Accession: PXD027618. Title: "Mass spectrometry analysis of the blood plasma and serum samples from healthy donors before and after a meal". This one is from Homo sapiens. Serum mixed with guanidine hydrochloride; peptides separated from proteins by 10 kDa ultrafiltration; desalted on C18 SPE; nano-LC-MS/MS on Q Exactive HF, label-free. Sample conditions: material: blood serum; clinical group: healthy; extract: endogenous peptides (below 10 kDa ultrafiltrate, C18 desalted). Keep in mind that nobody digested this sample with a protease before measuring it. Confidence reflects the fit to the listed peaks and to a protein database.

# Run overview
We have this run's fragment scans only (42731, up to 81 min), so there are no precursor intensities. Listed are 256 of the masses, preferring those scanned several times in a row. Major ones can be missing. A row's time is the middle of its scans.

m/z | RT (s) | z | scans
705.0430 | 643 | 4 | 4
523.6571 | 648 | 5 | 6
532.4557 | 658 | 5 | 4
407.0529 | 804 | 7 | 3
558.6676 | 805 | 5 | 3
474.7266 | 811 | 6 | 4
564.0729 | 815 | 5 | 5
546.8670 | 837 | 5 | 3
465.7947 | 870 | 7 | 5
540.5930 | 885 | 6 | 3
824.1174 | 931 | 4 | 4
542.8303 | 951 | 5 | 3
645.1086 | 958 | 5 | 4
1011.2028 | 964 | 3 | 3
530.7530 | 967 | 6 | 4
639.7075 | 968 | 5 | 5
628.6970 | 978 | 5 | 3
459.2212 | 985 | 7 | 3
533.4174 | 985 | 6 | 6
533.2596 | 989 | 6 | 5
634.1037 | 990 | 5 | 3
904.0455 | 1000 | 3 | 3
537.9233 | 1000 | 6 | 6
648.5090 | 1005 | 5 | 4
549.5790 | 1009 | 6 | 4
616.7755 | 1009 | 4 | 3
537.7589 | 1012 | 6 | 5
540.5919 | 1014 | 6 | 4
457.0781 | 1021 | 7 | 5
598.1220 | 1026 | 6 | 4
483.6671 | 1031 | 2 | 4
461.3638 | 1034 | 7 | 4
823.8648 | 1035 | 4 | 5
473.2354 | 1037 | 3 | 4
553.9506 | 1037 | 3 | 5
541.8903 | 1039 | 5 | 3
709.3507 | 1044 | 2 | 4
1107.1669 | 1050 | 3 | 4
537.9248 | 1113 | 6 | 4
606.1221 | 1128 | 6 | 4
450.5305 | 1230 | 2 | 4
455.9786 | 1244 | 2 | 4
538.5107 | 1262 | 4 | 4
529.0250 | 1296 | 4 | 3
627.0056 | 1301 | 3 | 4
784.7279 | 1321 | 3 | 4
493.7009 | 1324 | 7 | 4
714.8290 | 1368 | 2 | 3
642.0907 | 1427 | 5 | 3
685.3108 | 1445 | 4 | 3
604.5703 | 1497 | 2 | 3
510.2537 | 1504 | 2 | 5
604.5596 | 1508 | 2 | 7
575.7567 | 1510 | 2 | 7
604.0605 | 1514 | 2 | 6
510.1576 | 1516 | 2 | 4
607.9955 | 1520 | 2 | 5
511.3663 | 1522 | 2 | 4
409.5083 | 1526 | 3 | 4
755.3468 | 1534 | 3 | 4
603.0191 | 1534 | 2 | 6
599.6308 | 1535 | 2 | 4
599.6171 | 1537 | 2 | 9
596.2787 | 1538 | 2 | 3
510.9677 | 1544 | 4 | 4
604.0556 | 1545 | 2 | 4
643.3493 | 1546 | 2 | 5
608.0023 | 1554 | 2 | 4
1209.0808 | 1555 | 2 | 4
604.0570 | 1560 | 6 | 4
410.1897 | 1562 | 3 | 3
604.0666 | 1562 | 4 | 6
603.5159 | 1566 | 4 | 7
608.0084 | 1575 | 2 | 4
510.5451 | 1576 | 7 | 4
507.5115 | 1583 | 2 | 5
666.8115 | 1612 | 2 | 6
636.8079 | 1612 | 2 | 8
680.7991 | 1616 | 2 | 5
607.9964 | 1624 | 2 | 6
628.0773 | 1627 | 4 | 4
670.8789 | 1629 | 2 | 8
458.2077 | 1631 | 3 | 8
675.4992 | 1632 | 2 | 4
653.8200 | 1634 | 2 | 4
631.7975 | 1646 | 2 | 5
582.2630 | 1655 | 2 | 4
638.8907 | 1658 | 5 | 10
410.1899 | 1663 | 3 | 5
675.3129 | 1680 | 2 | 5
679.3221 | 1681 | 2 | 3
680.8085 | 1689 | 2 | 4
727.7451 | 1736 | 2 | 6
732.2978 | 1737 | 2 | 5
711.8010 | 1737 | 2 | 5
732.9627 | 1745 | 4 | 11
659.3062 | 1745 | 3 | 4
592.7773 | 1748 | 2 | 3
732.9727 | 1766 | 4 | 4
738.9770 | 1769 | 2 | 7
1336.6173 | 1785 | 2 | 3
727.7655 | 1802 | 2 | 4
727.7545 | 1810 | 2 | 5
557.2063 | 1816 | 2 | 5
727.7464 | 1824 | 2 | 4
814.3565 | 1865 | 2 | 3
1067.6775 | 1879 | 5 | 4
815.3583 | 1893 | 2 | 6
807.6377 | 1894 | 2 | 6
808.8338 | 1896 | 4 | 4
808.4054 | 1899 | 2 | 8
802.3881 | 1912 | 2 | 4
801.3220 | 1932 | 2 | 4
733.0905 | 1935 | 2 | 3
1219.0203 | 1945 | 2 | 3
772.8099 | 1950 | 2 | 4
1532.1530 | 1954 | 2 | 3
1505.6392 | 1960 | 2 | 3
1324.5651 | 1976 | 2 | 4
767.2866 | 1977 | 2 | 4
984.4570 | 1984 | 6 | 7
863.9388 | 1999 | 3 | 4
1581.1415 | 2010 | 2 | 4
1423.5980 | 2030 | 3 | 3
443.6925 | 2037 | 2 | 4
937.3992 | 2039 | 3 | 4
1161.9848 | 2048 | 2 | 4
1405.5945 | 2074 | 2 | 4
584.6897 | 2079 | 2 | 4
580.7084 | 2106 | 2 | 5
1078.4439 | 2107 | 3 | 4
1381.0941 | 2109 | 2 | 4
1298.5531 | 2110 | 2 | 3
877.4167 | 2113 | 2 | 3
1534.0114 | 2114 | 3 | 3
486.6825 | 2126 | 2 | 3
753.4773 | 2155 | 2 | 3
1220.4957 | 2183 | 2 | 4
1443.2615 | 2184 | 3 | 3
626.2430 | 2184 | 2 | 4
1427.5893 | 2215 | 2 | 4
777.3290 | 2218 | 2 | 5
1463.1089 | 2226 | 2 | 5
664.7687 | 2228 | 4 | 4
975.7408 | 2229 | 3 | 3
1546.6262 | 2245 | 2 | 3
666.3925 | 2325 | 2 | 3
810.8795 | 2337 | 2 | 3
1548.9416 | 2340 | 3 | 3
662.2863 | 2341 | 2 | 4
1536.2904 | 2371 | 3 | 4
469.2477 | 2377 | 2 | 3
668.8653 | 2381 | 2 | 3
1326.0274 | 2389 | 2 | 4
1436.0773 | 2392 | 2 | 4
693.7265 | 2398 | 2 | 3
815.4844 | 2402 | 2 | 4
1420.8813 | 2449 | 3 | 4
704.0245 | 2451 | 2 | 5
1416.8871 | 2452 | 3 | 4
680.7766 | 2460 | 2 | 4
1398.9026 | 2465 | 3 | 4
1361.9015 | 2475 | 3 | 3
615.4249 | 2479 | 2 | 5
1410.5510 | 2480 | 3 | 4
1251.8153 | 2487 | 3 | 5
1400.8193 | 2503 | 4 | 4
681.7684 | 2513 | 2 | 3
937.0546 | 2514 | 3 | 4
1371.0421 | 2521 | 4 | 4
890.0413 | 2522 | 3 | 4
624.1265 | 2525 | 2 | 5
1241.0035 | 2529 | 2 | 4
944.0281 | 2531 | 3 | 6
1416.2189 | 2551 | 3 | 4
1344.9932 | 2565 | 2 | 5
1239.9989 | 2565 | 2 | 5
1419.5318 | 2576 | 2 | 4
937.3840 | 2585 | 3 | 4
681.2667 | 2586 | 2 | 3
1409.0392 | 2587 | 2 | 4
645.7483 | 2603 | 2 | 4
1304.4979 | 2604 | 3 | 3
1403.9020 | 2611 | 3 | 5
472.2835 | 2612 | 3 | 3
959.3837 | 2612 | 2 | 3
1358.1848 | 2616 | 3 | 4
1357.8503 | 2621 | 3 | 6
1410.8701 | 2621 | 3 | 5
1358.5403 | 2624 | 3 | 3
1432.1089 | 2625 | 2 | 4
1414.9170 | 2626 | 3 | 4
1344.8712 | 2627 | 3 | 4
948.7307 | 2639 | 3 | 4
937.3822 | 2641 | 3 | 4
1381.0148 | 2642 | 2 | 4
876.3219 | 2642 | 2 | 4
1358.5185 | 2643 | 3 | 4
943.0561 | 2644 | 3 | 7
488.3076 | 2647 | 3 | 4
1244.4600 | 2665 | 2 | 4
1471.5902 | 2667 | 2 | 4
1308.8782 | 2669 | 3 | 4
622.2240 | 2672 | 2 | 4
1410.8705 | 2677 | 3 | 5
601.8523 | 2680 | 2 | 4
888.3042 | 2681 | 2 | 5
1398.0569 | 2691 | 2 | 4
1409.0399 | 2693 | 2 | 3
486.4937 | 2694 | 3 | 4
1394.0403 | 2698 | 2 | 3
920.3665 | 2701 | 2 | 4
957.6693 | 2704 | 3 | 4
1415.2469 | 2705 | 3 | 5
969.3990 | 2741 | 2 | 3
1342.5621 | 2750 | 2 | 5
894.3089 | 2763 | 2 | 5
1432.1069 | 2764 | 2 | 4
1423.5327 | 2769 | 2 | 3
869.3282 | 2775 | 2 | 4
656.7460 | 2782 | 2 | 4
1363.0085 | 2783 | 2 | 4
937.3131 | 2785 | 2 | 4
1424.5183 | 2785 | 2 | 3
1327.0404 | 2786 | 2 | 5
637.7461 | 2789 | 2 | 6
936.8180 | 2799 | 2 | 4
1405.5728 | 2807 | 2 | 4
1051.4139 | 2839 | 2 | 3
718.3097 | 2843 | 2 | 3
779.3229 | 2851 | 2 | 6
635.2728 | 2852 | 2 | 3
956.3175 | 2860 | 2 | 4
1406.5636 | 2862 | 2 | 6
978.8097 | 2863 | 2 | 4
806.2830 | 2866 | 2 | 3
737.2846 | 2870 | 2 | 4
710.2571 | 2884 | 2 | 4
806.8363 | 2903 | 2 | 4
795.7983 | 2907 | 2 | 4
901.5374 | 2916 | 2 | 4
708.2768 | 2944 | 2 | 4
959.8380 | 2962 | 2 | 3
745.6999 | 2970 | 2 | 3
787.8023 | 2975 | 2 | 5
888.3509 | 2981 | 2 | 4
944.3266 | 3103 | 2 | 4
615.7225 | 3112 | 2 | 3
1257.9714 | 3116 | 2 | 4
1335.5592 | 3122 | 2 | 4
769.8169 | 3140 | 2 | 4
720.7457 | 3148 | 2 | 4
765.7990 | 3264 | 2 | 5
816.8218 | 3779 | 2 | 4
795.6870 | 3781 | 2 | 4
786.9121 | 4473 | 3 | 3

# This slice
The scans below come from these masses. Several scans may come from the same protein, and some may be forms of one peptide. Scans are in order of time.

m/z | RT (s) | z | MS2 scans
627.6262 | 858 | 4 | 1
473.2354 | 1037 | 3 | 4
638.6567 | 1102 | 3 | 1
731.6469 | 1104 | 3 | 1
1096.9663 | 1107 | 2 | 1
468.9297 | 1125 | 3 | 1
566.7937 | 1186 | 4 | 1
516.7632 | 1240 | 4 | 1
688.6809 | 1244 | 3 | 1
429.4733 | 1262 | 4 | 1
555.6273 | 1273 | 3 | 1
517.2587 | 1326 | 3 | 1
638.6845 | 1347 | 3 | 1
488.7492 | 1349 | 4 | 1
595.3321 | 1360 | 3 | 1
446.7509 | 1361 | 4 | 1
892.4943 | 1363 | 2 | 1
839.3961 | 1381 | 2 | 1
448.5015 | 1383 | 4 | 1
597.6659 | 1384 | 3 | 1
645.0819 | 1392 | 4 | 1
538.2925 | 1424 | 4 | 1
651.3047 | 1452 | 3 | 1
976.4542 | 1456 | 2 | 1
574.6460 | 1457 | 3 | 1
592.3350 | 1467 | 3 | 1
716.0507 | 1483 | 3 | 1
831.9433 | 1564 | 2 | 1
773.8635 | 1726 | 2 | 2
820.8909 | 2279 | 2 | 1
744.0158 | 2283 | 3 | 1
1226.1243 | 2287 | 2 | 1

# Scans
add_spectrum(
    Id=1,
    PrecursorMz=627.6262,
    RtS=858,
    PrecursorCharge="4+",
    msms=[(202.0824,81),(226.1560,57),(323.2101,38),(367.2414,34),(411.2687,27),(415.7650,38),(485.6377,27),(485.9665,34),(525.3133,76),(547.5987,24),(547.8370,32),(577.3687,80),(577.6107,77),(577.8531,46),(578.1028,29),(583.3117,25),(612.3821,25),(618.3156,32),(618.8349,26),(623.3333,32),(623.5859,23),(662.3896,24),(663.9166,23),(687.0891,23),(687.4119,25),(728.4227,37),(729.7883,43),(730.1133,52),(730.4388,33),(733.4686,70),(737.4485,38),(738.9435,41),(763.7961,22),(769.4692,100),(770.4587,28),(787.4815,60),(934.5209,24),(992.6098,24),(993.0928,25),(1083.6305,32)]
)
Best hit: SNPPKPKGKPPAPKPASPKKNIKT
Est. probability: 0.60
Runners-up: none in contention
From: Secreted frizzled-related protein 4 (SFRP4, Q6FHJ7), if the peptide is right
Annotation: y22+++ = 769.47, b2 = 202.08, y15+++ = 525.31, y15++ = 787.48, y14++ = 738.94, y14-NH3++ = 730.44, y10 = 1083.63, internal-KPKG = 411.27, y19++ = 992.61

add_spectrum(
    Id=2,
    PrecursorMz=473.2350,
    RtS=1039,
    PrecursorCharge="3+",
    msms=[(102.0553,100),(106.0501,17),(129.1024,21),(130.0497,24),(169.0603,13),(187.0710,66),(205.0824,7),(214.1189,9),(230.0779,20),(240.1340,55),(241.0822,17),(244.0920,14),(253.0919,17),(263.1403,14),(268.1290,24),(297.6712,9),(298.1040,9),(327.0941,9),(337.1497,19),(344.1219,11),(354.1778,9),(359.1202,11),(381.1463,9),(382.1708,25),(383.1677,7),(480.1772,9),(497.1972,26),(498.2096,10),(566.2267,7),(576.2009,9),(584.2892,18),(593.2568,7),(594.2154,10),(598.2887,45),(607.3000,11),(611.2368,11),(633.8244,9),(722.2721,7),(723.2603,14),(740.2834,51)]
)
Best hit: unknown

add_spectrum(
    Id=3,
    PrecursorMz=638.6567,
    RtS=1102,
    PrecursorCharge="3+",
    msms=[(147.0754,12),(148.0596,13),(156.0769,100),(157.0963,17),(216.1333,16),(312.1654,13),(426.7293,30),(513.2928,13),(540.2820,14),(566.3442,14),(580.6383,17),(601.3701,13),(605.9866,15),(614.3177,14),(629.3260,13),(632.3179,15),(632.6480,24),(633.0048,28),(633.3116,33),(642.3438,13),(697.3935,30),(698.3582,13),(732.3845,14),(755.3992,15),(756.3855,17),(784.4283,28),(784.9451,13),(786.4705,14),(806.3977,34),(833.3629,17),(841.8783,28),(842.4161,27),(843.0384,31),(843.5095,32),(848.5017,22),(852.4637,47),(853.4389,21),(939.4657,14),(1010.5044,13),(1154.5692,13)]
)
Best hit: SSKTDLQGSASPSKVEGVH
Est. probability: 0.99
Runners-up: none in contention
From: Phosphofurin acidic cluster sorting protein 1 (PACS1, Q6VY07)
Annotation: y1 = 156.08, y8 = 852.46, y16++ = 806.40, y13-NH3++ = 633.31, y8++ = 426.73, parent-H2O+++ = 632.65, internal-GV = 157.10, internal-SK = 216.13, b6 = 632.32, y7 = 755.40, b6-H2O = 614.32, y9 = 939.47, y5 = 540.28, y10 = 1010.50, y14++ = 698.36, y12 = 1154.57, y3 = 312.17, a2 = 147.08

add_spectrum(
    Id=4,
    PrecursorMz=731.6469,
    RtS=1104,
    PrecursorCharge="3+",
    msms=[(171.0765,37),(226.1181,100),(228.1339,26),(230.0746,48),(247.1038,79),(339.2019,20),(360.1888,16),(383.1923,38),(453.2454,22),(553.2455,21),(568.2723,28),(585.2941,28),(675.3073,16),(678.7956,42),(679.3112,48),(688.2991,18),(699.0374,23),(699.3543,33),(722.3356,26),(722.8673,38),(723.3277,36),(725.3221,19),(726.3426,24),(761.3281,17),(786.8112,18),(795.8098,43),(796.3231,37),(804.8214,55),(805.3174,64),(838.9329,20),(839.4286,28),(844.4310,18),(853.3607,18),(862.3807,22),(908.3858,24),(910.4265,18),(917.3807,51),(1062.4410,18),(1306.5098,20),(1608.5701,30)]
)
Best hit: GMKDDKEEEEDGTGSPQLNN
Est. probability: 0.90
Runners-up: none in contention
From: Beta-arrestin-1 (ARRB1, P49407)
Annotation: y2 = 247.10, b15++ iso1 = 805.32, b15++ = 804.82, b17++ = 917.38, y2-NH3 = 230.07, b15-H2O++ = 795.81, y5 = 585.29, y5-NH3 = 568.27, internal-PQLN = 453.25, internal-PQL = 339.20, b11 = 1306.51, b9 = 1062.44, b6 = 675.31, y3 = 360.19

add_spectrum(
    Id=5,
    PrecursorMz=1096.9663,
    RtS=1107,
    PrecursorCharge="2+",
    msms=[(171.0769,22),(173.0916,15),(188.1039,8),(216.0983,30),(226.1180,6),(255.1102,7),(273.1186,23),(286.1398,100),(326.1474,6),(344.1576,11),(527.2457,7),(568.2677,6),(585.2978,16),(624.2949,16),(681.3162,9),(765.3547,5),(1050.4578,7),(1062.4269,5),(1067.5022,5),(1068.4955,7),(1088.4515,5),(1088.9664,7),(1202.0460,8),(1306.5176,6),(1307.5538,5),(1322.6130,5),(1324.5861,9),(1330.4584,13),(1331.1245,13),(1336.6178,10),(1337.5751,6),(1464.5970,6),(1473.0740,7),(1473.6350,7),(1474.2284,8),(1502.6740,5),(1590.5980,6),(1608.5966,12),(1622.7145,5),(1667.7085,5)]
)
Same neutral mass as scan 4, in a different charge state and at about the same time. Shared peaks include that scan's b9, b11 and y5.
Best hit: GMKDDKEEEEDGTGSPQLNN
Est. probability: 0.60
Runners-up: none in contention
From: Beta-arrestin-1 (ARRB1, P49407), if the peptide is right
Annotation: y5 = 585.30, b11 = 1306.52, y5-NH3 = 568.27, b13 = 1464.60, b15-H2O = 1590.60, parent-NH3++ = 1088.45, b9 = 1062.43

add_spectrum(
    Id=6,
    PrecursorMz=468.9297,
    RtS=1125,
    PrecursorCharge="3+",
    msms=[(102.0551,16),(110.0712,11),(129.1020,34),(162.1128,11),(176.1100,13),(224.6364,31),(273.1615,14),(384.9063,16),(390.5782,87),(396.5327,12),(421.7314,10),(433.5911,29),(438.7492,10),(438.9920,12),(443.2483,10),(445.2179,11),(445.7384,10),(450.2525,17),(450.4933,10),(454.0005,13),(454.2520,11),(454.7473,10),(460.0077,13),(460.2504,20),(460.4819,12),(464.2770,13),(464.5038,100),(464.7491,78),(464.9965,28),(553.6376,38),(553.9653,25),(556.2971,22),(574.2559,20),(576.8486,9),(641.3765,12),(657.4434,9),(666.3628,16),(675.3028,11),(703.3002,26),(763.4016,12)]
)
Best hit: RPPPPPPPEPARP
Est. probability: 0.90
Runners-up: none in contention
From: Latent-transforming growth factor beta-binding protein 1 (LTBP1, Q14766)
Annotation: b4++ = 224.64, y6 = 666.36, Imm-E = 102.06, b5++ = 273.16, b3++ = 176.11, y7 = 763.40, y8-H2O++ = 421.73

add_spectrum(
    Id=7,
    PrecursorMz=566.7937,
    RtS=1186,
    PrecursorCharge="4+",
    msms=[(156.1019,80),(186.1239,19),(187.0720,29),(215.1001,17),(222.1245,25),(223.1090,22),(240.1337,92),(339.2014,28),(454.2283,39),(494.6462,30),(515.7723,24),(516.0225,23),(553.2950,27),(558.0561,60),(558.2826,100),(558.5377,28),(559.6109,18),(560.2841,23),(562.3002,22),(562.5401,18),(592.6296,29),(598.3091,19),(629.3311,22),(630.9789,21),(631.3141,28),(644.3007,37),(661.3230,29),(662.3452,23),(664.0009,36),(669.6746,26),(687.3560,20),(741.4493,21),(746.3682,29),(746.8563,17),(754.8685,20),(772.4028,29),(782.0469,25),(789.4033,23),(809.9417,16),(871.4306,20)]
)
Best hit: EKVDVGKDQEFTVKSKGAGGQG
Est. probability: 0.60
Runners-up: none in contention
From: Filamin-A (FLNA, P21333), if the peptide is right
Annotation: b2-H2O = 240.13, b4-H2O = 454.23, y8-NH3 = 644.30, y15-NH3++ = 746.37, y2-NH3 = 187.07, y9-NH3 = 772.40, y8 = 661.32, b3-H2O = 339.20, b5-H2O = 553.30, y20+++ = 669.67, y12-NH3++ = 560.28, parent-H2O++++ = 562.30, y15++ = 754.87, y18+++ = 598.31, parent-NH3++++ = 562.54

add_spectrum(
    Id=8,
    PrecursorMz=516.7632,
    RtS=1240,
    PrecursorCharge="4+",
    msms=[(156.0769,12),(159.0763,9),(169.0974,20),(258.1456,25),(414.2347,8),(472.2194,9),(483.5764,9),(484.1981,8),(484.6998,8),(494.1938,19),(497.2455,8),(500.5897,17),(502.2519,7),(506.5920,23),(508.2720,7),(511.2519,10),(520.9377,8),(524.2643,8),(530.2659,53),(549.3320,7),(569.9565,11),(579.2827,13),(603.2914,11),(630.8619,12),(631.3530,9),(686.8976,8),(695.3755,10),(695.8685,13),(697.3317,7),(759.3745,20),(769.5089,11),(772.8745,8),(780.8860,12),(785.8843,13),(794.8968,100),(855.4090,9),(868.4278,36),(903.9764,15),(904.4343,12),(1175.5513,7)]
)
Best hit: TPSKPASADGHRGPSAAFAPAA
Est. probability: 0.90
Runners-up: none in contention
From: Proto-oncogene tyrosine-protein kinase Src (SRC, P12931)
Annotation: b17++ = 794.90, b17+++ = 530.27, b18++ = 868.43, y3 = 258.15, b16+++ = 506.59, internal-PA = 169.10, b16++ = 759.37, b17-H2O++ = 785.88, b18+++ = 579.28, internal-AS = 159.08, b9 = 855.41, b4 = 414.23, y11++ = 508.27

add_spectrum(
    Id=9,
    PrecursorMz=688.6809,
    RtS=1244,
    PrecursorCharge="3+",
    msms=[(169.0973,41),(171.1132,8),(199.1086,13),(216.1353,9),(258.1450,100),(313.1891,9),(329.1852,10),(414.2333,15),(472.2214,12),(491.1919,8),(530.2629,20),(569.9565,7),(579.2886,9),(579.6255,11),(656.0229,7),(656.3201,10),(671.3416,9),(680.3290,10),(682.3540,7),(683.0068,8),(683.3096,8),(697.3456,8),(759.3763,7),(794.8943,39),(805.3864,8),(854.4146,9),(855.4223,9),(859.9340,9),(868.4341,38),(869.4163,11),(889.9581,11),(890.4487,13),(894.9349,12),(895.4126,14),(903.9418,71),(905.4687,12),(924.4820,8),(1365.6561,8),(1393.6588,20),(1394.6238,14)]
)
Same neutral mass as scan 8, at another charge and at about the same time. The peaks in common include that scan's b4, b9, b16++, b17++, b18++ and y3.
Best hit: TPSKPASADGHRGPSAAFAPAA
Est. probability: 0.90
Runners-up: none in contention
From: Proto-oncogene tyrosine-protein kinase Src (SRC, P12931)
Annotation: y3 = 258.15, b19++ = 903.94, internal-PA = 169.10, b17++ = 794.89, b18++ = 868.43, b4 = 414.23, b10-NH3 = 895.41, b2 = 199.11, b19-H2O++ = 894.93, y19++ = 889.96, b14++ = 680.33, y4 = 329.19, b9 = 855.42, internal-SK = 216.14, b14-H2O++ = 671.34, internal-PSK = 313.19, a2 = 171.11, parent-NH3+++ = 683.01, b16++ = 759.38

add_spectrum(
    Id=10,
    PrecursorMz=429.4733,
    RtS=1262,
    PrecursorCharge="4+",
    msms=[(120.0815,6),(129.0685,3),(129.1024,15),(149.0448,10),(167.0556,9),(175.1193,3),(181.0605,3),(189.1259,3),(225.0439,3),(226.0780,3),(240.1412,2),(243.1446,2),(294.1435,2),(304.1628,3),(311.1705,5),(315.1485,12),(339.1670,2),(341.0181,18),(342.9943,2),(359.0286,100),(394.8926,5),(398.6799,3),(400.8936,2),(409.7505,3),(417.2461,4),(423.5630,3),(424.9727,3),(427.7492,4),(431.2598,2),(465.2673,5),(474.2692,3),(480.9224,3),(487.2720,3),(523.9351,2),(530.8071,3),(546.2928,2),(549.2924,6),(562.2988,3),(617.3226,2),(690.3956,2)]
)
Best hit: QQEELDRKAAELER
Est. probability: 0.90
Runners-up: none in contention
From: Secretory carrier-associated membrane protein 2 (SCAMP2, O15127)
Annotation: y3 = 417.25, y1 = 175.12, y2 = 304.16, parent-H2O++++ = 424.97, y4 = 546.29, y10+++ = 400.89, y5 = 617.32

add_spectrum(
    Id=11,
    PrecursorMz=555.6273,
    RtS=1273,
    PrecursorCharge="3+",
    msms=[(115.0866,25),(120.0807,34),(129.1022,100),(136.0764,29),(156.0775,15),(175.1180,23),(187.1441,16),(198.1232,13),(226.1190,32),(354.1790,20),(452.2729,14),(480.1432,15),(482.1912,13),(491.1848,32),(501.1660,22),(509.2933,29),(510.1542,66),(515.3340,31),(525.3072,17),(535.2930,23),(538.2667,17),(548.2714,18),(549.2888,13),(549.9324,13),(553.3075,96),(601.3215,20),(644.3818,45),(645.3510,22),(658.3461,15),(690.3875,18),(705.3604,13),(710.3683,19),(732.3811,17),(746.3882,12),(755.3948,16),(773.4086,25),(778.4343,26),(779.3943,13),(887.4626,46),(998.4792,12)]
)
Best hit: RPPTTPQNEEIRAVG
Est. probability: 0.90
Runners-up: none in contention
From: Mitochondrial fission factor (MFF, Q9GZY8)
Annotation: b5 = 553.31, y8 = 887.46, y6 = 644.38, y5 = 515.33, b7 = 778.43, y7 = 773.41, b5-H2O = 535.29, b12++ = 710.37, y10-NH3++ = 548.27, y7-H2O = 755.39, y14-NH3++ = 746.39, y9-NH3 = 998.48

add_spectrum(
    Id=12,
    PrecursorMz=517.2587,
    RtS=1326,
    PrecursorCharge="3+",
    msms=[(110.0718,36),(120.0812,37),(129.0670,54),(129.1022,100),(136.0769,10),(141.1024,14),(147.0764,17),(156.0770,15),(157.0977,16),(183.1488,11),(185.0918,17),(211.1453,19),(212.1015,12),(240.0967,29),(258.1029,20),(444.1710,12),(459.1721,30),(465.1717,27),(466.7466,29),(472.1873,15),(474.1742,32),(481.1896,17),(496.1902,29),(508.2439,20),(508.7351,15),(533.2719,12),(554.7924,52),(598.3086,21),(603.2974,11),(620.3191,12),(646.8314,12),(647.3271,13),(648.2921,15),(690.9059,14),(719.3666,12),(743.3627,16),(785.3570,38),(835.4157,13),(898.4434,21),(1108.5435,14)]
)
Best hit: EQPSPLIHDRDSVG
Est. probability: 0.99
Runners-up: none in contention
From: Platelet endothelial aggregation receptor 1 (PEAR1, Q5VY43)
Annotation: y10++ = 554.79, y7 = 785.36, Imm-H = 110.07, b2-H2O = 240.10, y8 = 898.44, y11++ = 598.31, y2-H2O = 157.10, y6 = 648.29, y12++ iso1 = 647.33, y5 = 533.27, y12++ = 646.83

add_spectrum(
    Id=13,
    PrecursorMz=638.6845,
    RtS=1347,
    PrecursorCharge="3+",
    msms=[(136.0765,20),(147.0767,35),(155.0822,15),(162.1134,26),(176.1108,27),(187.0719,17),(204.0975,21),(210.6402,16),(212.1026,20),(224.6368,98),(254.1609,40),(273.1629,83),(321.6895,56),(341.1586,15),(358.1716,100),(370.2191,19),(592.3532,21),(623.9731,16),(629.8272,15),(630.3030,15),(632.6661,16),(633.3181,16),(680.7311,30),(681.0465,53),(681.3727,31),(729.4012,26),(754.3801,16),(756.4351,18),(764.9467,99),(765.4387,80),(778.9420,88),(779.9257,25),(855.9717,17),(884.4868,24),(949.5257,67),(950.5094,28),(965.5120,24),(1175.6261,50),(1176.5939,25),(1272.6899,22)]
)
Against scan 6, the neutral mass is about 509.26 Da heavier. Shared peaks include scan 6's b3++, b4++ and b5++. Shifted by that mass: that scan's y6 to 1175.63 (y12 here), y7 to 1272.69 (y13 here).
Best hit: RPPPPPPPEPARPAVPGGQ
Est. probability: 0.99
Runners-up: none in contention
From: Latent-transforming growth factor beta-binding protein 1 (LTBP1, Q14766)
Annotation: y4 = 358.17, b4++ = 224.64, b15++ = 778.94, b5++ = 273.16, y10 = 949.53, b6++ = 321.69, y12 = 1175.63, b2 = 254.16, y1 = 147.08, b3++ = 176.11, b14++ = 729.40, b9 = 965.51, b18++ = 884.49, y13 = 1272.69, y2 = 204.10, internal-PARPAV = 592.35, internal-PGG = 212.10, b7++ = 370.22, b17++ = 855.97, y2-NH3 = 187.07, internal-PG = 155.08

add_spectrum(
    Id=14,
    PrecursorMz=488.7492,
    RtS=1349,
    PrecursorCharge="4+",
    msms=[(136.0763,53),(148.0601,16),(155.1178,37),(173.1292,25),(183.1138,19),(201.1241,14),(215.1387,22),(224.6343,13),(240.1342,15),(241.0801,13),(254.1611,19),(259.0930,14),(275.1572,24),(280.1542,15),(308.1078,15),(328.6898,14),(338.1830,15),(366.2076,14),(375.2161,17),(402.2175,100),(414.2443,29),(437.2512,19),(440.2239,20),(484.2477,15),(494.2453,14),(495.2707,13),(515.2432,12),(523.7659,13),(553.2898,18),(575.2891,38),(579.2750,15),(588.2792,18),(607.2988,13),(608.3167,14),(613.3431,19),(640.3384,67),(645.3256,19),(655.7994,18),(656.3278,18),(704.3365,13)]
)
Best hit: REKYSLEQDIREKEE
Est. probability: 0.90
Runners-up: none in contention
From: Epidermal growth factor receptor substrate 15-like 1 (EPS15L1, Q9UBC2)
Annotation: y6++ = 402.22, Imm-Y = 136.08, b9++ = 575.29, b3 = 414.24, y9++ = 588.28, y1 = 148.06, parent-H2O++++ = 484.25, y9-H2O++ = 579.28, b4-H2O++ = 280.15, y2-H2O = 259.09, y8++ = 523.77, y8-NH3++ = 515.24

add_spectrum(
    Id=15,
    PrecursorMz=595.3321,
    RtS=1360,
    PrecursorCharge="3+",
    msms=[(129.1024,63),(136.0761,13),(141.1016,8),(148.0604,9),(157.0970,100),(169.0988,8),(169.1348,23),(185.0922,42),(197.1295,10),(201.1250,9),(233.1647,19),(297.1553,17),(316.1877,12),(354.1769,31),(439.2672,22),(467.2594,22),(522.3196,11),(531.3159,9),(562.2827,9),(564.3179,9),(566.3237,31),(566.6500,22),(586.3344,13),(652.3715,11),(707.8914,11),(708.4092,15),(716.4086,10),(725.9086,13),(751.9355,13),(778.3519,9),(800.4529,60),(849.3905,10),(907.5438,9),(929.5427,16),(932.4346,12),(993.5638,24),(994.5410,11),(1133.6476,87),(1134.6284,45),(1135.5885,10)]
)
Best hit: SPPAQGIPEAKVRHPLS
Est. probability: 0.99
Runners-up: none in contention
From: V-type immunoglobulin domain-containing suppressor of T-cell activation (VSIR, Q9H7M9)
Annotation: a2 = 157.10, y10 = 1133.65, y15++ = 800.45, b2 = 185.09, internal-PAQG = 354.18, y16+++ = 566.32, internal-PAQGI = 467.26, internal-PAQ = 297.16, y6 = 708.41, b14-H2O++ = 725.91, y14++ = 751.94, y3 = 316.19, y13-NH3++ = 707.89, y12++ = 652.37, y13++ = 716.41, internal-PPAQGI = 564.32, y8 = 907.54, y2-H2O = 201.13, internal-PA = 169.10, internal-PA-CO = 141.10

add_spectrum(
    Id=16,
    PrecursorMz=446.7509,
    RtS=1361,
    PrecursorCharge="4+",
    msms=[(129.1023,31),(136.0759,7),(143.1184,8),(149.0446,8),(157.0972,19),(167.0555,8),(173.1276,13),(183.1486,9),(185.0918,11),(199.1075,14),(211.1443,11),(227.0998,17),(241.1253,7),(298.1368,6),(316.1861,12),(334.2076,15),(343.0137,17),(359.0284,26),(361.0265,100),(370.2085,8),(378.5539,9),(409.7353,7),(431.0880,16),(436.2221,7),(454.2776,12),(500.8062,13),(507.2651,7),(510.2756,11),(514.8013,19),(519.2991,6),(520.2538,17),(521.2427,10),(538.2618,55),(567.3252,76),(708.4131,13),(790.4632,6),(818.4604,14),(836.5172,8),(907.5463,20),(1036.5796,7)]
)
The same neutral mass as scan 15, in a different charge state and at about the same time. The peaks in common include scan 15's b2, y3, y6 and y8.
Best hit: SPPAQGIPEAKVRHPLS
Est. probability: 0.99
Runners-up: none in contention
From: V-type immunoglobulin domain-containing suppressor of T-cell activation (VSIR, Q9H7M9)
Annotation: y10++ = 567.33, b6 = 538.26, y8 = 907.55, a2 = 157.10, b6-H2O = 520.25, y6 = 708.41, y3 = 316.19, y8++ = 454.28, internal-IP = 211.14, b2 = 185.09, internal-IP-CO = 183.15, y10+++ = 378.55, y7 = 836.52, internal-AQGI = 370.21, y9 = 1036.58, internal-PEA = 298.14

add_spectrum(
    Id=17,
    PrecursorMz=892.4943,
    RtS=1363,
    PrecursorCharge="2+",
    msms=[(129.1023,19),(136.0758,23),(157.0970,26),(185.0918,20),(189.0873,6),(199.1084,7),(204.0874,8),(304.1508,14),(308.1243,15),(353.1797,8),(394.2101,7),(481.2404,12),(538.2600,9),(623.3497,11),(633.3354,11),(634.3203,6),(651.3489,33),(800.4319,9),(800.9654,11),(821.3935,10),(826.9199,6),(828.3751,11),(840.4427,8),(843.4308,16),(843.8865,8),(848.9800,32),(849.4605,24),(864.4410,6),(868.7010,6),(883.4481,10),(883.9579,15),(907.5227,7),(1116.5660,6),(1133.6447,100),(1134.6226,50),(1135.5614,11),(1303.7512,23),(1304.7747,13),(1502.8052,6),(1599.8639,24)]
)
Best hit: SPPAQGIPEAKVRHPLS
Est. probability: 0.90
Runners-up: none in contention
From: V-type immunoglobulin domain-containing suppressor of T-cell activation (VSIR, Q9H7M9)
Annotation: y10 = 1133.64, b7 = 651.35, y16++ = 848.98, a2 = 157.10, y12 = 1303.75, b2 = 185.09, b5 = 481.24, a7 = 623.35, b7-H2O = 633.34, b6 = 538.26, b4 = 353.18, internal-PPAQ = 394.21, b7-NH3 = 634.32

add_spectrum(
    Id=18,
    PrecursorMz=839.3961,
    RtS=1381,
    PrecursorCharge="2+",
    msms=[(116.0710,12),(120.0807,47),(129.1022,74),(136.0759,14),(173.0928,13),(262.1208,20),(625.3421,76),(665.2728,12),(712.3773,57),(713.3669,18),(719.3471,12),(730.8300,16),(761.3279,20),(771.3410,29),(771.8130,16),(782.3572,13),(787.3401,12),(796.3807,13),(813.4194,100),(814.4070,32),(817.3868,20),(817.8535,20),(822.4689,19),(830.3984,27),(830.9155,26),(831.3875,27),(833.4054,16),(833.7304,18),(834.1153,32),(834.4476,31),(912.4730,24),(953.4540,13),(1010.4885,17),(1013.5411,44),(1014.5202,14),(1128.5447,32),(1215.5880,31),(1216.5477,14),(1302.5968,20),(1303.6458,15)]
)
Best hit: GGFNSSDTVTSPQRAGP
Est. probability: 0.99
Runners-up: none in contention
From: Proto-oncogene tyrosine-protein kinase Src (SRC, P12931)
Annotation: y8 = 813.42, y6 = 625.34, y7 = 712.38, Imm-F = 120.08, y10 = 1013.54, y11 = 1128.54, y12 = 1215.59, parent-H2O++ = 830.40, y9 = 912.47, b3 = 262.12, y2 = 173.09, y8-NH3 = 796.38, y1 = 116.07

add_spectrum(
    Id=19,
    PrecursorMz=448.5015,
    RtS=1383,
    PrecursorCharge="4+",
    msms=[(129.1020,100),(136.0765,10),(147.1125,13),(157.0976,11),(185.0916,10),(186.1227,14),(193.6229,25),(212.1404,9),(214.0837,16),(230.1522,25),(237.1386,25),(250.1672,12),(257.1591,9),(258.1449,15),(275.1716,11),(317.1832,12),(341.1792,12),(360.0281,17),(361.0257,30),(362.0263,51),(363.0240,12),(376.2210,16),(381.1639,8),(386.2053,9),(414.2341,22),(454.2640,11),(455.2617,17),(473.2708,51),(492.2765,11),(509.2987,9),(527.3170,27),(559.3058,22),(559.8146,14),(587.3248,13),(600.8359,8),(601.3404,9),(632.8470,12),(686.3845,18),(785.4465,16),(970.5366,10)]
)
Best hit: TKSPLFM[Oxidation]GKVVNPTQK
Est. probability: 0.99
Runners-up: none in contention
From: Alpha-1-antitrypsin (SERPINA1, P01009)
Annotation: y1-H2O = 129.10, y4 = 473.27, b5 = 527.32, y4++ = 237.14, b2 = 230.15, y10++ = 559.31, b4 = 414.23, y6 = 686.38, y4-H2O = 455.26, y7 = 785.45, y3 = 376.22, y2-NH3 = 258.14, internal-GK = 186.12, y1 = 147.11, y5 = 587.32, y11++ = 632.85, b3 = 317.18, y13+++ = 492.28, y2 = 275.17, internal-SP-CO = 157.10, internal-SP = 185.09, y2-H2O = 257.16, b2-H2O = 212.14, b5-H2O = 509.30

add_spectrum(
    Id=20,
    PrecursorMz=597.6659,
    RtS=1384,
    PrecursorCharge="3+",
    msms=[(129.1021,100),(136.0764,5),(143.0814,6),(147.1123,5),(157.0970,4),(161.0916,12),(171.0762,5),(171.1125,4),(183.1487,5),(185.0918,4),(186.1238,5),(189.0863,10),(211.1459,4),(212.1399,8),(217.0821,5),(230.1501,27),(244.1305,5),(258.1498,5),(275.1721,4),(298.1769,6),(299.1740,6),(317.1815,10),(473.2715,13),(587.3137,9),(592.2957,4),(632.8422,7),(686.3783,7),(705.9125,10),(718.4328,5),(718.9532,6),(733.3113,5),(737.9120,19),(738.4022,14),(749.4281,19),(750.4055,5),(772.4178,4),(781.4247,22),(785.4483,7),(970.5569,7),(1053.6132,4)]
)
The same neutral mass as scan 19, in a different charge state and at about the same time. Recurring here: that scan's b3, y1, y2, y4, y5, y6, y7 and y11++.
Best hit: TKSPLFM[Oxidation]GKVVNPTQK
Est. probability: 0.99
Runners-up: none in contention
From: Alpha-1-antitrypsin (SERPINA1, P01009)
Annotation: y1-H2O = 129.10, b2 = 230.15, y14++ = 781.42, y13++ = 737.91, y14-CH4SO++ = 749.43, y4 = 473.27, y13-CH4SO++ = 705.91, b3 = 317.18, y5 = 587.31, b2-H2O = 212.14, y7 = 785.45, y6 = 686.38, y9 = 970.56, y11++ = 632.84, b3-H2O = 299.17, internal-SPL = 298.18, b14-NH3++ = 750.41, y2-NH3 = 258.15, internal-PL-CO = 183.15, internal-GK = 186.12, y1 = 147.11, internal-SP = 185.09, y14-H2O++ = 772.42, internal-SP-CO = 157.10, internal-PL = 211.15, y2 = 275.17

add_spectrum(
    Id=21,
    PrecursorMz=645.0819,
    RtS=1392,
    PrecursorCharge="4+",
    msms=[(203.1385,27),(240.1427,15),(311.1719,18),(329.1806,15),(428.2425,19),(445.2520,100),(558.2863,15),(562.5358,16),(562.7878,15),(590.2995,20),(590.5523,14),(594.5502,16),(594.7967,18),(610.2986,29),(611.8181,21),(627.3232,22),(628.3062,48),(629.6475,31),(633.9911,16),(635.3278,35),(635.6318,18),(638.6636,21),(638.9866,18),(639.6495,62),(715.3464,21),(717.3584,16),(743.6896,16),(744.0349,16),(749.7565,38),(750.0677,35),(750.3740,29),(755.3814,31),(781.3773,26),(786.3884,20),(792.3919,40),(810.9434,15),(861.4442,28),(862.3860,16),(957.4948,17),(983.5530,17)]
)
Best hit: AEKPEREAKEQHQKLWEEQLA
Est. probability: 0.60
Runners-up: none in contention
From: Glucosidase 2 subunit beta (PRKCSH, P14314), if the peptide is right
Annotation: b19+++ = 792.39, y18+++ = 750.37, y2 = 203.14, b13++ = 781.38, y20++++ = 627.32, b3-H2O = 311.17, b12++ = 717.36, b3 = 329.18

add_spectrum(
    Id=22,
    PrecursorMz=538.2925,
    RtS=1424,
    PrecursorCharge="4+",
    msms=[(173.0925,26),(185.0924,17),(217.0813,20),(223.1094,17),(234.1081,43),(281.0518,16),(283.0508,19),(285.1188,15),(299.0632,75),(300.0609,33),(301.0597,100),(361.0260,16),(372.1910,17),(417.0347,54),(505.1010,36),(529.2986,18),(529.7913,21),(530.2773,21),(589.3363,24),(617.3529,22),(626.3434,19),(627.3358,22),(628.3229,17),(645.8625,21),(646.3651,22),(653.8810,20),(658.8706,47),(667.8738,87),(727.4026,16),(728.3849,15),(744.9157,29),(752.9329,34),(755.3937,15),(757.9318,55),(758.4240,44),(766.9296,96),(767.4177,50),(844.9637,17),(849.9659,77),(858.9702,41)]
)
Best hit: RPPHGPPRPGALTPTPSLSSQ
Est. probability: 0.90
Runners-up: none in contention
From: Endothelial cell-selective adhesion molecule (ESAM, Q96AP7)
Annotation: b15++ = 766.93, b13++ = 667.87, b17-H2O++ = 849.97, b15-H2O++ = 757.93, b13-H2O++ = 658.87, b15-NH3++ = 758.42, y2 = 234.11, b17++ = 858.97, b12++ = 617.35, y2-NH3 = 217.08

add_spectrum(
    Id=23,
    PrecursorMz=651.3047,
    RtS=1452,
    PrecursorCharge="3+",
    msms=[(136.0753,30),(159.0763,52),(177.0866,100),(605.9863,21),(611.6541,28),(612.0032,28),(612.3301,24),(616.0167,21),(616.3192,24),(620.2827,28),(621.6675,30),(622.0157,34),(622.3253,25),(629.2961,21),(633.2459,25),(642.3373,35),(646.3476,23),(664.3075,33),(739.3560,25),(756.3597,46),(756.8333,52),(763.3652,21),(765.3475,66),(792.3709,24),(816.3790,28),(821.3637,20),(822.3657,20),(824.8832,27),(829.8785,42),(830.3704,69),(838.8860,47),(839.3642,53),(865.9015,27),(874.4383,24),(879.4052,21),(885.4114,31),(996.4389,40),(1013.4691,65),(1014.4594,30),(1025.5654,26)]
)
Best hit: QDLQRDEQKDASDFVAS
Est. probability: 0.90
Runners-up: none in contention
From: Rho GTPase-activating protein 6 (ARHGAP6, O43182)
Annotation: y2 = 177.09, b14-NH3++ = 830.37, b13++ = 765.35, b8 = 1013.47, y2-H2O = 159.08, b13-NH3++ = 756.83, b14++ = 838.89, b6 = 756.36, b14-H2O++ = 829.88, b8-NH3 = 996.44, b11++ = 664.31, b7 = 885.41, b10-NH3++ = 620.28, b15-H2O++ = 879.41

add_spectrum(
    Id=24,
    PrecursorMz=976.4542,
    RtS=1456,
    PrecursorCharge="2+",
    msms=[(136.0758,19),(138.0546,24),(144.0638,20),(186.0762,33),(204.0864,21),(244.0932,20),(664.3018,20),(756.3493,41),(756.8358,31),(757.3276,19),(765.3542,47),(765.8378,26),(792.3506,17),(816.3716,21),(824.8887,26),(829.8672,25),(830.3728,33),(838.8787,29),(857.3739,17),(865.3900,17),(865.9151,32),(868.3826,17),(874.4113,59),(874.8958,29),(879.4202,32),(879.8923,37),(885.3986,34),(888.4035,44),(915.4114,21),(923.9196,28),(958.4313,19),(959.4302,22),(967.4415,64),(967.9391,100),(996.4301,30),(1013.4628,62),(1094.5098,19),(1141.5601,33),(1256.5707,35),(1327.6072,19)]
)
The same neutral mass as scan 23, in a different charge state and at about the same time. Recurring here: scan 23's b6, b7, b8, b11++, b13++ and b14++.
Best hit: QDLQRDEQKDASDFVAS
Est. probability: 0.99
Runners-up: none in contention
From: Rho GTPase-activating protein 6 (ARHGAP6, O43182)
Annotation: parent-NH3++ = 967.94, parent-H2O++ = 967.44, b8 = 1013.46, b13++ = 765.35, b15++ = 888.40, b6 = 756.35, b15-NH3++ = 879.89, b10 = 1256.57, b7 = 885.40, b9 = 1141.56, b14-NH3++ = 830.37, b15-H2O++ = 879.42, b13-NH3++ = 756.84, b8-NH3 = 996.43, b14++ = 838.88, b16++ = 923.92, b14-H2O++ = 829.87, b16-NH3++ = 915.41, b11++ = 664.30, b2 = 244.09, b11 = 1327.61, b7-NH3 = 868.38

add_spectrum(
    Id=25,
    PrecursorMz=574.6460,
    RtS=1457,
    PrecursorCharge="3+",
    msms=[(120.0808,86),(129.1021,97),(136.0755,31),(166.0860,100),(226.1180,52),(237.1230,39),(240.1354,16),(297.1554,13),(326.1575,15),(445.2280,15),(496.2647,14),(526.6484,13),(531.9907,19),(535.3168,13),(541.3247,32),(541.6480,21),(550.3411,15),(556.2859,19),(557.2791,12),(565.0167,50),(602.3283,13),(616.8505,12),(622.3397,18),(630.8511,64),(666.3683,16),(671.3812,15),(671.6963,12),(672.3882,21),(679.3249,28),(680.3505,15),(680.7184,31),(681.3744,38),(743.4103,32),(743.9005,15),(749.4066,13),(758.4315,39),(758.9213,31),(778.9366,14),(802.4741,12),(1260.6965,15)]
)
Best hit: KEKNKDKEFIPQAF
Est. probability: 0.90
Runners-up: none in contention
From: Rho GTPase-activating protein 6 (ARHGAP6, O43182)
Annotation: y1 = 166.09, Imm-F = 120.08, b10++ = 630.85, y2 = 237.12, b6 = 743.41, b10-NH3++ = 622.34, b2-H2O = 240.14, b10 = 1260.70, b13++ = 778.94, internal-PQA = 297.16

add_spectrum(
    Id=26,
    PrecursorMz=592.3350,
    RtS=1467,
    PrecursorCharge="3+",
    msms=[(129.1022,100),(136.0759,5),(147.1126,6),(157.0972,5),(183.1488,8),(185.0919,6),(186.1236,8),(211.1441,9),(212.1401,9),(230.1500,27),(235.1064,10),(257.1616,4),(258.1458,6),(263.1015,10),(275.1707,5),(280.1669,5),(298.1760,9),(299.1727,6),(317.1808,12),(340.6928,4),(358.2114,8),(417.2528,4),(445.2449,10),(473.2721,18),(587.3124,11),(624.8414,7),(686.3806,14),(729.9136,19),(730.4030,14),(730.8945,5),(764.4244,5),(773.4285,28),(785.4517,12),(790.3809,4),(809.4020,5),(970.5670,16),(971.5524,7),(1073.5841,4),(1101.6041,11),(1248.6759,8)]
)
Compared with scan 20, the neutral mass is about 15.99 Da lighter. Recurring here: scan 20's b3, y1, y2, y4, y5, y6, y7 and y9. Moved by the same mass, divided by the ion's charge: that scan's y11++ to 624.84, y13++ to 729.91, y14++ to 773.43.
Best hit: TKSPLFMGKVVNPTQK
Est. probability: 0.99
Runners-up: none in contention
From: Alpha-1-antitrypsin (SERPINA1, P01009)
Annotation: y1-H2O = 129.10, y14++ = 773.43, b2 = 230.15, y13++ = 729.91, y4 = 473.27, y9 = 970.57, y6 = 686.38, y7 = 785.45, b3 = 317.18, y10 = 1101.60, y5 = 587.31, internal-SPLF = 445.24, internal-SPL = 298.18, internal-PL = 211.14, b2-H2O = 212.14, y11 = 1248.68, internal-GK = 186.12, internal-PL-CO = 183.15, y3-H2O = 358.21, y11++ = 624.84, b3-H2O = 299.17, y2-NH3 = 258.15, y1 = 147.11, internal-SP = 185.09, internal-SP-CO = 157.10, y2 = 275.17, internal-SPL-H2O = 280.17, y14-H2O++ = 764.42, y2-H2O = 257.16

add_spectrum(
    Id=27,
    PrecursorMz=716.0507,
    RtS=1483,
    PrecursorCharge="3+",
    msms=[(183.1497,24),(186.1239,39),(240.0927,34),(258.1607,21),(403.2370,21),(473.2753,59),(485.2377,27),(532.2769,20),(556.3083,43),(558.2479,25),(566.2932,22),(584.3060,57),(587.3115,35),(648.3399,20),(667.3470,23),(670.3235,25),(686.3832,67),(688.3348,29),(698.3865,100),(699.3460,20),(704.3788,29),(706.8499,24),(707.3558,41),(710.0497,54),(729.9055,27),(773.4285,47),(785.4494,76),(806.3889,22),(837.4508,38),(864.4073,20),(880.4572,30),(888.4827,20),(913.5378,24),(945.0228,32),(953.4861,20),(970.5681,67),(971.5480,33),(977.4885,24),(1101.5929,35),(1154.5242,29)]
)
Compared with scan 26, the neutral mass is about 371.15 Da heavier. Shared peaks include scan 26's y4, y5, y6, y7, y9, y10, y13++ and y14++. Moved by the same mass: that scan's b3 to 688.33 (b6 here).
Best hit: EQNTKSPLFMGKVVNPTQK
Est. probability: 0.99
Runners-up: none in contention
From: Alpha-1-antitrypsin (SERPINA1, P01009)
Annotation: y7 = 785.45, y6 = 686.38, y9 = 970.57, y4 = 473.28, parent-H2O+++ = 710.05, y14++ = 773.43, internal-GK = 186.12, b15++ = 837.45, y5 = 587.31, y10 = 1101.59, y17++ = 945.02, b8-H2O = 880.46, b6 = 688.33, y13++ = 729.91, b6-H2O = 670.32, y8 = 913.54

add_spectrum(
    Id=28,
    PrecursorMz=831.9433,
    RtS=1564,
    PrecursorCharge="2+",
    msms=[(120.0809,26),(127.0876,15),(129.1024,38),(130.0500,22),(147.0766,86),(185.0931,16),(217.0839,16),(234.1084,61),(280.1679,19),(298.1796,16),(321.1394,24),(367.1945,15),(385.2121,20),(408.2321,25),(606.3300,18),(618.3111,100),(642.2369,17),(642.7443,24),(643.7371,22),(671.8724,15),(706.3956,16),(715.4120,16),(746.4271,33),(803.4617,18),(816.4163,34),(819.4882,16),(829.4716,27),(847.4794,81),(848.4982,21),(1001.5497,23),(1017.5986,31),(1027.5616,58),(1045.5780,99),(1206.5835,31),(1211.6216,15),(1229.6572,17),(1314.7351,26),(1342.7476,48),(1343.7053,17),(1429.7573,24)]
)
Best hit: GPPRPGALTPTPSLSSQ
Est. probability: 0.99
Runners-up: none in contention
From: Endothelial cell-selective adhesion molecule (ESAM, Q96AP7)
Annotation: y6 = 618.31, b11 = 1045.58, y1 = 147.08, b9 = 847.48, y2 = 234.11, b11-H2O = 1027.56, b14 = 1342.75, y8 = 816.42, b8 = 746.43, b9-H2O = 829.47, b4 = 408.23, b15 = 1429.76, y3 = 321.14, y1-NH3 = 130.05, b13-H2O++ = 606.33, b13 = 1229.66, a9 = 819.49, b15-H2O++ = 706.40, internal-PS = 185.09, y2-NH3 = 217.08, b14++ = 671.87, a2 = 127.09

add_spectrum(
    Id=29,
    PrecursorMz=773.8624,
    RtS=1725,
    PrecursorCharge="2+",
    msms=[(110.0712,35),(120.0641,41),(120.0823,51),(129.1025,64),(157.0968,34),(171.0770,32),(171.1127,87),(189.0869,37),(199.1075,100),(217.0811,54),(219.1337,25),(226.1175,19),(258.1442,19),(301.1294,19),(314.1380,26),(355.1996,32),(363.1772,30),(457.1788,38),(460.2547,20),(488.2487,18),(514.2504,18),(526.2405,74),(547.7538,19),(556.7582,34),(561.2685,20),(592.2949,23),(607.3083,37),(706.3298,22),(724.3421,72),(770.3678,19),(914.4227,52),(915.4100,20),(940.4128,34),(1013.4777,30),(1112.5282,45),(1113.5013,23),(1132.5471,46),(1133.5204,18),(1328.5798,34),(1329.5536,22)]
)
Best hit: TDPTPQHYPSFGVT
Est. probability: 0.99
Runners-up: none in contention
From: Tyrosine-protein kinase Fyn (FYN, P06241)
Annotation: internal-PQHY = 526.24, internal-PTPQHY = 724.34, b2 = 217.08, Imm-F = 120.08, y10 = 1132.55, y1 = 120.06, y6 = 607.31, a2 = 189.09, Imm-H = 110.07, b8 = 940.41, b12 = 1328.58, internal-PQH = 363.18, b3 = 314.14, y2 = 219.13, y7 = 770.37, y3-H2O = 258.14, internal-PSFGV = 488.25

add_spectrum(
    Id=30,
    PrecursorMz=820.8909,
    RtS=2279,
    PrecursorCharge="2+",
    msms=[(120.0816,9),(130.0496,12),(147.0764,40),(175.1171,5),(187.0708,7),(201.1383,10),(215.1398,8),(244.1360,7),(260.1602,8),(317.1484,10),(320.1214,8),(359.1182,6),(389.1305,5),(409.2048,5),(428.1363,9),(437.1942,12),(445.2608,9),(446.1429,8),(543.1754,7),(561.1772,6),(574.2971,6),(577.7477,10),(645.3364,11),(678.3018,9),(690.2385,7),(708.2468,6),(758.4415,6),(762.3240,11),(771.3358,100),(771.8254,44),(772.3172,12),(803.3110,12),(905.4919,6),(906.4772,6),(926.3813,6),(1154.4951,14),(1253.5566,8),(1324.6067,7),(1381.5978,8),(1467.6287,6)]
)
Best hit: GAHDLSESELDVAGLQ
Est. probability: 0.90
Runners-up: none in contention
From: Rho GTPase-activating protein 6 (ARHGAP6, O43182)
Annotation: y1 = 147.08, b11 = 1154.50, y1-NH3 = 130.05, b11++ = 577.75, y2 = 260.16, b14 = 1381.60, b12 = 1253.56, b13 = 1324.61, b9 = 926.38

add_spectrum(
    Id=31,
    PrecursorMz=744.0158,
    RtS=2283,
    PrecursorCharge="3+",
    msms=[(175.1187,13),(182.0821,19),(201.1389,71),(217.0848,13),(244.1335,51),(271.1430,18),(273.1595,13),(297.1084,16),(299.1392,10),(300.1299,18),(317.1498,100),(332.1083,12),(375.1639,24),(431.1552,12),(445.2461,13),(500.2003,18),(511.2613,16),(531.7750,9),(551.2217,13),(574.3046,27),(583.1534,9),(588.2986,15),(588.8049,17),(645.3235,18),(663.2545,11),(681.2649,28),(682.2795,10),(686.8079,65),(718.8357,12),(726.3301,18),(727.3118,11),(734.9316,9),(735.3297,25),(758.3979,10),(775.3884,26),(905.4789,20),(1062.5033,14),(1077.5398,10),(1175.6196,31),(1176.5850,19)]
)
Best hit: ARVKEEGYELPYNPATDDY
Est. probability: 0.90
Runners-up: none in contention
From: Docking protein 1 (DOK1, Q99704)
Annotation: b10 = 1175.62, y6 = 681.26, b13++ = 775.39, y1 = 182.08, b10++ iso1 = 588.80, y2 = 297.11, b10++ = 588.30, b9 = 1062.50, y6-H2O = 663.25, b9++ = 531.78

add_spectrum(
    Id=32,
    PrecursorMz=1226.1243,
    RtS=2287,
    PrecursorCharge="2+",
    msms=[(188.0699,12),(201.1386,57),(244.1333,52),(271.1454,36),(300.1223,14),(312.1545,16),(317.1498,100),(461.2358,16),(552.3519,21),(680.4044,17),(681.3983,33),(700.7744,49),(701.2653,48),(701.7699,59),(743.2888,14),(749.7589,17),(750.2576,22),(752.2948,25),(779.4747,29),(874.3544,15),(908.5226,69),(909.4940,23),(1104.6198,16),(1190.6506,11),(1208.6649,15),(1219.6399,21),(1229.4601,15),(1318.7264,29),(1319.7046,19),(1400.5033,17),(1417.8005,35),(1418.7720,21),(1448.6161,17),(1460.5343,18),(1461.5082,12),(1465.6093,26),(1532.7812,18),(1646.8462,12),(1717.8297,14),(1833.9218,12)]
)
Best hit: VQGPKGLVEPVDVVDNADGTQTVN
Est. probability: 0.90
Runners-up: none in contention
From: Filamin-A (FLNA, P21333)
Annotation: b9 = 908.52, b14 = 1417.80, b13 = 1318.73, b8 = 779.47, b12 = 1219.64, b7 = 680.40, y4 = 461.24, internal-PVD = 312.15, b11 = 1104.62, b16 = 1646.85

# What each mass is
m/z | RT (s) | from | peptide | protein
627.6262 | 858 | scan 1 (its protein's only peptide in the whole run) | SNPPKPKGKPPAPKPASPKKNIKT (uncertain) | SFRP4, if the peptide is right (rests on one peptide)
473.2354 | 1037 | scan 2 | not assigned | -
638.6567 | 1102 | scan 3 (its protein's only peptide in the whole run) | SSKTDLQGSASPSKVEGVH | PACS1 (rests on one peptide)
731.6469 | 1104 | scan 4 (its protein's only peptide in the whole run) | GMKDDKEEEEDGTGSPQLNN | ARRB1 (rests on one peptide)
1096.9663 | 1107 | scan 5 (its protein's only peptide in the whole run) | GMKDDKEEEEDGTGSPQLNN (uncertain) | ARRB1, if the peptide is right (rests on one peptide)
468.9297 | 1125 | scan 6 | RPPPPPPPEPARP | LTBP1
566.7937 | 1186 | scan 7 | EKVDVGKDQEFTVKSKGAGGQG (uncertain) | FLNA, if the peptide is right
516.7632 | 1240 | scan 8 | TPSKPASADGHRGPSAAFAPAA | SRC
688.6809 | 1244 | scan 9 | TPSKPASADGHRGPSAAFAPAA | SRC
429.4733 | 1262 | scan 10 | QQEELDRKAAELER | SCAMP2
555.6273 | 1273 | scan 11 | RPPTTPQNEEIRAVG | MFF
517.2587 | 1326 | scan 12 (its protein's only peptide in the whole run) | EQPSPLIHDRDSVG | PEAR1 (rests on one peptide)
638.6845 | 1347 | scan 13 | RPPPPPPPEPARPAVPGGQ | LTBP1
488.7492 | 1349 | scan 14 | REKYSLEQDIREKEE | EPS15L1
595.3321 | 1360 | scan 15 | SPPAQGIPEAKVRHPLS | VSIR
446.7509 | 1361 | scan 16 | SPPAQGIPEAKVRHPLS | VSIR
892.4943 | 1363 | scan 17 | SPPAQGIPEAKVRHPLS | VSIR
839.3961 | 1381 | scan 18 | GGFNSSDTVTSPQRAGP | SRC
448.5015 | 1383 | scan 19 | TKSPLFM[Oxidation]GKVVNPTQK | SERPINA1
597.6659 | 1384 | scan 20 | TKSPLFM[Oxidation]GKVVNPTQK | SERPINA1
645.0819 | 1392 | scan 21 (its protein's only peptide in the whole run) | AEKPEREAKEQHQKLWEEQLA (uncertain) | PRKCSH, if the peptide is right (rests on one peptide)
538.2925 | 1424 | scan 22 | RPPHGPPRPGALTPTPSLSSQ | ESAM
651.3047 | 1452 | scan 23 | QDLQRDEQKDASDFVAS | ARHGAP6
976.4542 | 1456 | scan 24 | QDLQRDEQKDASDFVAS | ARHGAP6
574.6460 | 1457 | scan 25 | KEKNKDKEFIPQAF | ARHGAP6
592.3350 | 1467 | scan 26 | TKSPLFMGKVVNPTQK | SERPINA1
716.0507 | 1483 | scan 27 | EQNTKSPLFMGKVVNPTQK | SERPINA1
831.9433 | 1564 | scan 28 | GPPRPGALTPTPSLSSQ | ESAM
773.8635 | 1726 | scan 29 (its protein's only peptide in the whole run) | TDPTPQHYPSFGVT | FYN (rests on one peptide)
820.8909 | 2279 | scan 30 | GAHDLSESELDVAGLQ | ARHGAP6
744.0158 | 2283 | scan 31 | ARVKEEGYELPYNPATDDY | DOK1
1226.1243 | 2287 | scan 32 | VQGPKGLVEPVDVVDNADGTQTVN | FLNA

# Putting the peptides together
- Scans 6 and 13: 2 peptides of Latent-transforming growth factor beta-binding protein 1 (LTBP1, Q14766). These scans cover residues 99-117 of its 1721 residues.
- Scans 8, 9 and 18: 2 peptides of Proto-oncogene tyrosine-protein kinase Src (SRC, P12931). These scans cover residues 37-58 and 65-81 of its 536 residues.
- Scans 19, 20, 26 and 27: 2 peptides of Alpha-1-antitrypsin (SERPINA1, P01009). These scans cover residues 400-418 of its 418 residues.
- Scans 22 and 28: 2 peptides of Endothelial cell-selective adhesion molecule (ESAM, Q96AP7). These scans cover residues 320-340 of its 390 residues.
- Scans 23, 24, 25 and 30: 3 peptides of Rho GTPase-activating protein 6 (ARHGAP6, O43182). These scans cover residues 267-280, 298-314 and 845-860 of its 974 residues.